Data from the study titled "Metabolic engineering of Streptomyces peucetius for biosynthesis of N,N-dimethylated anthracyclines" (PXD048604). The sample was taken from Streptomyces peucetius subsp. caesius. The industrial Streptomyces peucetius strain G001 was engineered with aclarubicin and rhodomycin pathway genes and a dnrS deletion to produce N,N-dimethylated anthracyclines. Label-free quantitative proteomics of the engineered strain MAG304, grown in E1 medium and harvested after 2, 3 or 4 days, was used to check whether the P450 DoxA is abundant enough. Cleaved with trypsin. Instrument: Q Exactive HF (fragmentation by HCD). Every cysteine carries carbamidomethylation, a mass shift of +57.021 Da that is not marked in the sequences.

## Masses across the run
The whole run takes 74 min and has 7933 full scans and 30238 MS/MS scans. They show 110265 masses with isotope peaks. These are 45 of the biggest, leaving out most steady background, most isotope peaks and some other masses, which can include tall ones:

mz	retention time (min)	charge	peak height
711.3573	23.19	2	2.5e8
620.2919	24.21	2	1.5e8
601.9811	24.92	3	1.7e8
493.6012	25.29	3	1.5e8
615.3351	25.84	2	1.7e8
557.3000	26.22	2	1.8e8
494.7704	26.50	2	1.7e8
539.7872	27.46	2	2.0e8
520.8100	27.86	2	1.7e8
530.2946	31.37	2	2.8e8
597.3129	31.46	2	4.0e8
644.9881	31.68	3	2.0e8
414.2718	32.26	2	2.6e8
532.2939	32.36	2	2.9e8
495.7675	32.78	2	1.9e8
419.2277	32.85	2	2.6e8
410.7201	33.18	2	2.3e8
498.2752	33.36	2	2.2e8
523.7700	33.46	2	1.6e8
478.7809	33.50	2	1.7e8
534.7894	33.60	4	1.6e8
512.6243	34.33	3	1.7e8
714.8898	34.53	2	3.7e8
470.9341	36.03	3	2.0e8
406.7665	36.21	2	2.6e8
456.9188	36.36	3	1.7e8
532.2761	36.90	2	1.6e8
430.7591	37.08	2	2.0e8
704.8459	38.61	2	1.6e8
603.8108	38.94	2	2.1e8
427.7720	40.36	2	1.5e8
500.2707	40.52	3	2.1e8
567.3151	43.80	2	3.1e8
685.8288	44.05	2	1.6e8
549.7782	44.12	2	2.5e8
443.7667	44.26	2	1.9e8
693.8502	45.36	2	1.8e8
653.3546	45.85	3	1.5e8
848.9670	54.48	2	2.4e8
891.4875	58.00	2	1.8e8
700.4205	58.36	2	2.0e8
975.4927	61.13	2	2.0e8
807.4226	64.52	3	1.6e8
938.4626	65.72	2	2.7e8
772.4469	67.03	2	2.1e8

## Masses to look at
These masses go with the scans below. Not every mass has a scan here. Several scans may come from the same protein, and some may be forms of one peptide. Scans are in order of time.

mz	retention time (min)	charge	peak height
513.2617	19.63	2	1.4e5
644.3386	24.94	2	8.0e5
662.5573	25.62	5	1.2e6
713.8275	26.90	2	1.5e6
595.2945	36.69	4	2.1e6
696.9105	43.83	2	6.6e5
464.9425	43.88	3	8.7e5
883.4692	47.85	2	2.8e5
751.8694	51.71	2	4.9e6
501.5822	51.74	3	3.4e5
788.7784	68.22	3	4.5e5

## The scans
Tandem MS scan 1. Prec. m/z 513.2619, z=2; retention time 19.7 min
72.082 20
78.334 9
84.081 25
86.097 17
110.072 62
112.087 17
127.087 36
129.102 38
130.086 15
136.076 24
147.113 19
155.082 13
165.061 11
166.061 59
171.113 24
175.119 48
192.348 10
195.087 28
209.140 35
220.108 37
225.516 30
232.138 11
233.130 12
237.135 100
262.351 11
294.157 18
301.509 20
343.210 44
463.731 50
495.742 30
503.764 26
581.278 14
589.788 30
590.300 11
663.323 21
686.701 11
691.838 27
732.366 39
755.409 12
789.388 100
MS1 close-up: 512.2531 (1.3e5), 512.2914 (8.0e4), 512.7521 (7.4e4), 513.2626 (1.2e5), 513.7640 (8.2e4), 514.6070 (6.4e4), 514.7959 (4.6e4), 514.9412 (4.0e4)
Peak annotations: [(175.119, "y1 +R"), (343.210, "y3 +PA"), (732.366, "y6 +PYE"), (789.388, "y7 +G"), (463.731, "y8++ +H"), (237.135, "b2 +VH"), (294.157, "b3 +G"), (209.140, "a2"), (127.087, "internal GP-CO"), (155.082, "internal GP"), (195.087, "internal HG"), (72.082, "imm. V"), (110.072, "imm. H"), (112.087, "imm. R-NH3"), (136.076, "imm. Y")]
Rank 1: VHGPYEPAR, high
Source protein: Glycogen debranching protein GlgX (glgX, A0ABY6IGZ3)

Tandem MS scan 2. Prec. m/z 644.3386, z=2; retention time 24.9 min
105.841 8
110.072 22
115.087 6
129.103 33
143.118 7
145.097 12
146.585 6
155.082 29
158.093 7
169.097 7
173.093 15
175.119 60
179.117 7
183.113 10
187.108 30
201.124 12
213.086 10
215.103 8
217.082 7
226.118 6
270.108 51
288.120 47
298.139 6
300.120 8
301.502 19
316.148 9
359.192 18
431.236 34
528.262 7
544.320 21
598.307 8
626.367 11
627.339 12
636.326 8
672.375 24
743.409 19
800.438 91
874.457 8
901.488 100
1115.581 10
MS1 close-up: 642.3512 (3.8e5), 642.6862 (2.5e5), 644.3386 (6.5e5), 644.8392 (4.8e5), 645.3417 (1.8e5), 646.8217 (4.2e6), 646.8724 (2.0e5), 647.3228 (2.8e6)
Peak annotations: [(175.119, "y1 +R"), (431.236, "y4 +GAQ"), (544.320, "y5 +L"), (672.375, "y6 +Q"), (743.409, "y7 +A"), (800.438, "y8 +G"), (901.488, "y9 +T"), (1115.581, "y11 +DV"), (173.093, "b2 +AT"), (288.120, "b3 +D"), (158.093, "y1-NH3"), (155.082, "b2-H2O"), (270.108, "b3-H2O"), (145.097, "a2"), (183.113, "internal VT-H2O"), (187.108, "internal DV-CO"), (201.124, "internal VT"), (215.103, "internal DV"), (217.082, "internal TD"), (298.139, "internal TDV-H2O"), (316.148, "internal TDV")]
Rank 1: ATDVTGAQLGAQR, high

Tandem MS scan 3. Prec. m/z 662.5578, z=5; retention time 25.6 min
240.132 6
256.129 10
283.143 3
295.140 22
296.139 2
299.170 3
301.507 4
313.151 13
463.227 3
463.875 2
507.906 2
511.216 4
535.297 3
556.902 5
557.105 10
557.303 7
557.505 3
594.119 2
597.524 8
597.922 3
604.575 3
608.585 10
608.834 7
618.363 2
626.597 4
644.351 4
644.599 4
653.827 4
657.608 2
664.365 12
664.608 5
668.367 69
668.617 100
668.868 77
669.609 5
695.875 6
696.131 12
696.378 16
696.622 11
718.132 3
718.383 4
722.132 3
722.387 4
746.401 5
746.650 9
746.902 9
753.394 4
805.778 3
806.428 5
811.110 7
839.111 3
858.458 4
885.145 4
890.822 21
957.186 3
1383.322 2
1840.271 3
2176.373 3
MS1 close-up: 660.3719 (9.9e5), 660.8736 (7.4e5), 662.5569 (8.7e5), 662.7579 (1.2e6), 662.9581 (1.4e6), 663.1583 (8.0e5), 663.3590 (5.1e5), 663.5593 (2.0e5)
Peak annotations: nothing assigned
Rank 1: no confident match

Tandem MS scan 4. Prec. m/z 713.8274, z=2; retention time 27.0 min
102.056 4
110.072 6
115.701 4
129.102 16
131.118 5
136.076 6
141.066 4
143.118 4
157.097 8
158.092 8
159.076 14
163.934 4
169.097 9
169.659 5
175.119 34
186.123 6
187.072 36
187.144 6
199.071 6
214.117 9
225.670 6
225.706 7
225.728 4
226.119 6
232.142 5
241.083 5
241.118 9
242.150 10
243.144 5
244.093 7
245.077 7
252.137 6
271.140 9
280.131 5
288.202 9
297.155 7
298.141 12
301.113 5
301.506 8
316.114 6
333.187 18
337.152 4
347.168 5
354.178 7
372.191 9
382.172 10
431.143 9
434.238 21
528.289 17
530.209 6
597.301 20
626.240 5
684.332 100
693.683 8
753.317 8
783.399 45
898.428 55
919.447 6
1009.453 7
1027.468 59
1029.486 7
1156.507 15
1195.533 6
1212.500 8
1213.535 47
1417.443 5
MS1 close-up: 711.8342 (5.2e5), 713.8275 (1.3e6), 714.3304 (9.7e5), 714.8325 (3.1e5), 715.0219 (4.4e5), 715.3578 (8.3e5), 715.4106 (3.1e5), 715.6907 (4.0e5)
Peak annotations: [(175.119, "y1 +R"), (232.142, "y2 +G"), (347.168, "y3 +D"), (753.317, "y6 +YQD"), (1212.500, "y11"), (1195.533, "b11"), (158.092, "y1-NH3"), (187.144, "a2"), (136.076, "imm. Y")]
Rank 1: LTGSSDLYQDDGR, low
Source protein: Glycogen debranching protein GlgX (glgX, A0ABY6IGZ3), if the peptide is right

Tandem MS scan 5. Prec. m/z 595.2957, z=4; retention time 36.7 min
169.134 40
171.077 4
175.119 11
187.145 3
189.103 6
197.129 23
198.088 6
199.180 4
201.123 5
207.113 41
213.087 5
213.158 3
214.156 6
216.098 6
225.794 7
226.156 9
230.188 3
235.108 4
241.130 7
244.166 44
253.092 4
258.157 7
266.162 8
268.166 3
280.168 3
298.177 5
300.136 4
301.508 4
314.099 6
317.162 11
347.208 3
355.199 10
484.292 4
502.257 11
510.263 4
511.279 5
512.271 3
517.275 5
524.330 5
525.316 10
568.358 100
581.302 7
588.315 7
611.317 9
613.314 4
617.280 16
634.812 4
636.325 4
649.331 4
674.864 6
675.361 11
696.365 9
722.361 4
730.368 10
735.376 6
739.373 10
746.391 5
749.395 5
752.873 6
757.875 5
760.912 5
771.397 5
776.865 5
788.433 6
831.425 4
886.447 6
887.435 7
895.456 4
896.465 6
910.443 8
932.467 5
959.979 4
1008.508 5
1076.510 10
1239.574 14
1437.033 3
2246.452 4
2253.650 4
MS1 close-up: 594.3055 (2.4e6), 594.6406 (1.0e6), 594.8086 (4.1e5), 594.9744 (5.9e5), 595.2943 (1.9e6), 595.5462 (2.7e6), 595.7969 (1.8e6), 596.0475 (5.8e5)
Peak annotations: [(244.166, "y2 +PK"), (502.257, "y4 +EE"), (617.280, "y5 +D"), (730.368, "y6 +I"), (831.425, "y7 +T"), (932.467, "y8 +T"), (1076.510, "y10 +GS"), (1239.574, "y11 +Y"), (752.873, "y13++ +HK"), (910.443, "y16++ +TVD"), (959.979, "y17++ +V"), (1008.508, "y18++ +P"), (216.098, "b3 +GAS"), (226.156, "y2-H2O"), (355.199, "y3-H2O"), (300.136, "y5-H2O++"), (198.088, "b3-H2O"), (280.168, "internal PVT-H2O"), (298.177, "internal PVT"), (512.271, "internal PVTVD"), (649.331, "internal PVTVDH")]
Rank 1: GASFPVTVDHKYGSTTIDEEPK, high

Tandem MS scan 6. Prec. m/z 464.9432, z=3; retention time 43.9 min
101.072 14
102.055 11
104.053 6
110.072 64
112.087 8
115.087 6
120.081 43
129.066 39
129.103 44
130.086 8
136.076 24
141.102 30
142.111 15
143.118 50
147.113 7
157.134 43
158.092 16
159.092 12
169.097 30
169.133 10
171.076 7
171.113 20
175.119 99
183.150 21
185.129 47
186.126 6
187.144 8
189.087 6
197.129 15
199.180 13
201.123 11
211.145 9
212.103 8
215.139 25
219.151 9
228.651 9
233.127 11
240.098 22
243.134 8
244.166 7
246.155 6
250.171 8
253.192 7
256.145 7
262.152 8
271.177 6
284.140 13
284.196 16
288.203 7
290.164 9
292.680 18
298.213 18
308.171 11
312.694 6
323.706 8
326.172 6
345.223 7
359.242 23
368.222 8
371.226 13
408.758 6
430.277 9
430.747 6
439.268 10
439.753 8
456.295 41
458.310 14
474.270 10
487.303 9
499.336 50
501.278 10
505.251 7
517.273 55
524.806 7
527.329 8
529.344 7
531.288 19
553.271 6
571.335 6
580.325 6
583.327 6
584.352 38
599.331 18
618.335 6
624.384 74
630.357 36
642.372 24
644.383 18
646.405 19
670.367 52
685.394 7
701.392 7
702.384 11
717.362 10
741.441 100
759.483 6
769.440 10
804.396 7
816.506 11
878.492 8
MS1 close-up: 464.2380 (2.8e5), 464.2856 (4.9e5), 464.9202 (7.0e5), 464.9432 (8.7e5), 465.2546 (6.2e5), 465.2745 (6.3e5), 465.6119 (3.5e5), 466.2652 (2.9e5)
Peak annotations: [(175.119, "y1 +R"), (288.203, "y2 +L"), (359.242, "y3 +A"), (456.295, "y4 +P"), (228.651, "y4++"), (527.329, "y5 +A"), (624.384, "y6 +P"), (312.694, "y6++"), (599.331, "b5"), (670.367, "b6 +A"), (769.440, "b7 +V"), (158.092, "y1-NH3"), (271.177, "y2-NH3"), (439.268, "y4-NH3"), (571.335, "a5"), (642.372, "a6"), (741.441, "a7"), (583.327, "internal PFAVPA"), (112.087, "imm. R-NH3"), (120.081, "imm. F")]
Rank 1: RPTPFAVPAPALR, high

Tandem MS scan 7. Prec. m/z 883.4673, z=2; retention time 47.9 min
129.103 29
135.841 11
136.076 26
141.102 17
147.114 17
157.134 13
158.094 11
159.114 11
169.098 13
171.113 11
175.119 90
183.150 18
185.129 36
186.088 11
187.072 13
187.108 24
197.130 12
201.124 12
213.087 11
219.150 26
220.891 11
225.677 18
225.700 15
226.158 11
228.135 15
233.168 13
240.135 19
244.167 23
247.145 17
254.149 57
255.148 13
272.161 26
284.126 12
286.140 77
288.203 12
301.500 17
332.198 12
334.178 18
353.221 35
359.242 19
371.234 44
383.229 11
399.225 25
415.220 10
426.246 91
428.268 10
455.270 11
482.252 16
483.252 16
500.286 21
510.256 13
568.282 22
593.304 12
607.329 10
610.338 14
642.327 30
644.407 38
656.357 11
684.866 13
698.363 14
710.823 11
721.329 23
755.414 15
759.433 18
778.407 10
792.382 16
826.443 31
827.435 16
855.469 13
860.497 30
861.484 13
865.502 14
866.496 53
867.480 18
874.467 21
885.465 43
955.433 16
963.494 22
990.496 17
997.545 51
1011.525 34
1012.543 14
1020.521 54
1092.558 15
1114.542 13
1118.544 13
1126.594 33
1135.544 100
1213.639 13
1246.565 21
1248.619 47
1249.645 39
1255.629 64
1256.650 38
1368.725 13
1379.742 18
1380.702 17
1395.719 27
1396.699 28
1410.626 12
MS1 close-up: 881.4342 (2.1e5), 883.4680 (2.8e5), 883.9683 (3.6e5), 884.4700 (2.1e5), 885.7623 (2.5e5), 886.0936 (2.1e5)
Peak annotations: [(175.119, "y1 +R"), (426.246, "y4 +PGP"), (642.327, "y6 +SE"), (755.414, "y7 +I"), (826.443, "y8 +A"), (963.494, "y9 +H"), (482.252, "y9++"), (1020.521, "y10 +G"), (1135.544, "y11 +N(+0.98)"), (568.282, "y11++"), (1248.619, "y12 +L"), (1395.719, "y13 +F"), (698.363, "y13++"), (185.129, "b2 +AL"), (272.161, "b3 +S"), (371.234, "b4 +V"), (1011.525, "b10"), (158.094, "y1-NH3"), (255.148, "y2-NH3"), (1118.544, "y11-NH3"), (254.149, "b3-H2O"), (353.221, "b4-H2O"), (500.286, "b5-H2O"), (157.134, "a2"), (244.167, "a3"), (874.467, "p-H2O++"), (284.126, "internal EPG"), (286.140, "internal LN(+0.98)G"), (334.178, "internal SVF")]
Rank 1: ALSVFLN(+0.98)GHAISEPGPR, high
Source protein: Glycogen debranching protein GlgX (glgX, A0ABY6IGZ3)

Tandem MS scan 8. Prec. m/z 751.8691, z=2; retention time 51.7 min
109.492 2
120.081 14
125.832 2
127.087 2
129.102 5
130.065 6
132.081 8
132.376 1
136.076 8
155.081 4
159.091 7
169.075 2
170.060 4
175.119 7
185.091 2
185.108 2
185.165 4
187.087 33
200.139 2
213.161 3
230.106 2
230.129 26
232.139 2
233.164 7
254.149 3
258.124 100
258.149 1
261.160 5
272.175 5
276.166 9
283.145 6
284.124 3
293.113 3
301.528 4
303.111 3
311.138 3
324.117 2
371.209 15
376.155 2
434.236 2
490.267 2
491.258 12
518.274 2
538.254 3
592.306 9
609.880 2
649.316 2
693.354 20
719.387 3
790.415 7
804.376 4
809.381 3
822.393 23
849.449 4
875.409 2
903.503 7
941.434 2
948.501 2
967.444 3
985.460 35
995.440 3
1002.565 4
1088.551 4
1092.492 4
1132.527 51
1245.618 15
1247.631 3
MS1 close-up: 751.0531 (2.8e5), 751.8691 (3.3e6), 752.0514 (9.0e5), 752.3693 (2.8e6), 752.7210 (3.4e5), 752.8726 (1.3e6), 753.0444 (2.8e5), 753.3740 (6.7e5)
Peak annotations: [(175.119, "y1 +R"), (232.139, "y2 +G"), (434.236, "y4 +TT"), (491.258, "y5 +G"), (592.306, "y6 +T"), (693.354, "y7 +T"), (822.393, "y8 +E"), (985.460, "y9 +Y"), (1132.527, "y10 +F"), (1245.618, "y11 +I"), (258.124, "b2 +AW"), (371.209, "b3 +I"), (518.274, "b4 +F"), (967.444, "y9-H2O"), (230.129, "a2"), (233.164, "internal IF-CO"), (261.160, "internal IF"), (283.145, "internal FY-CO"), (293.113, "internal YE"), (311.138, "internal FY"), (120.081, "imm. F"), (136.076, "imm. Y"), (159.091, "imm. W")]
Rank 1: AWIFYETTGTTGR, high

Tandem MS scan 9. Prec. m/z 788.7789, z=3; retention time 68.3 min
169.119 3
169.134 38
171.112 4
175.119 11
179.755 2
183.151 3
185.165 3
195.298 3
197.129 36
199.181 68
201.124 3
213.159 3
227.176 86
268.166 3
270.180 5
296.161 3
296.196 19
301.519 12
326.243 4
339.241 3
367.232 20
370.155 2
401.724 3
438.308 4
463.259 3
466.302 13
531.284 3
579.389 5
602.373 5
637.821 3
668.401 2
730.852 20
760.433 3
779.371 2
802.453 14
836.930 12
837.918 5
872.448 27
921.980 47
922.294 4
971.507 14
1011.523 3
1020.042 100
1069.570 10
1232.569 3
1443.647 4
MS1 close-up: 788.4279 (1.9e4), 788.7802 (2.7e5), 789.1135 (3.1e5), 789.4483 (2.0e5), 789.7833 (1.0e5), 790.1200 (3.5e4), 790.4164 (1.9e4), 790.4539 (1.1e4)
Peak annotations: [(175.119, "y1 +R"), (602.373, "y5"), (802.453, "y7 +AE"), (637.821, "y11++"), (730.852, "y13++ +GE"), (836.930, "y15++ +VL"), (872.448, "y16++ +A"), (921.980, "y17++ +V"), (971.507, "y18++ +V"), (1020.042, "y19++ +P"), (1069.570, "y20++ +V"), (227.176, "b2 +LL"), (326.243, "b3 +V"), (1011.523, "y19-NH3++"), (199.181, "a2"), (169.134, "internal VP-CO"), (171.112, "internal VA"), (185.165, "internal LV-CO"), (197.129, "internal VP"), (213.159, "internal LV"), (270.180, "internal VVA"), (296.196, "internal VPV"), (367.232, "internal PVVA"), (466.302, "internal PVVAV"), (579.389, "internal PVVAVL")]
Rank 1: LLVPVVAVLGEVEEDAETGLRR, high

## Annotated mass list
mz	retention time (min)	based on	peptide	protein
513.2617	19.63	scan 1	VHGPYEPAR	glgX
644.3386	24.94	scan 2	ATDVTGAQLGAQR	-
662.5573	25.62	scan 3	not assigned	-
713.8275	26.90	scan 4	LTGSSDLYQDDGR (only a guess)	glgX, if the peptide is right
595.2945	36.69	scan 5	GASFPVTVDHKYGSTTIDEEPK	-
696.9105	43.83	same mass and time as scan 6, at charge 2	RPTPFAVPAPALR	-
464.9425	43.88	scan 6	RPTPFAVPAPALR	-
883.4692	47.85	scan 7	ALSVFLN(+0.98)GHAISEPGPR	glgX
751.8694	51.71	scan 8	AWIFYETTGTTGR	-
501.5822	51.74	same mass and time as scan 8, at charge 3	AWIFYETTGTTGR	-
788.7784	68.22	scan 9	LLVPVVAVLGEVEEDAETGLRR	-

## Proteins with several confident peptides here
- Scans 1 and 7: 2 peptides of Glycogen debranching protein GlgX (glgX, A0ABY6IGZ3). These scans cover residues 73-81 and 618-634 of its 706 residues. Scan 4 may belong here too.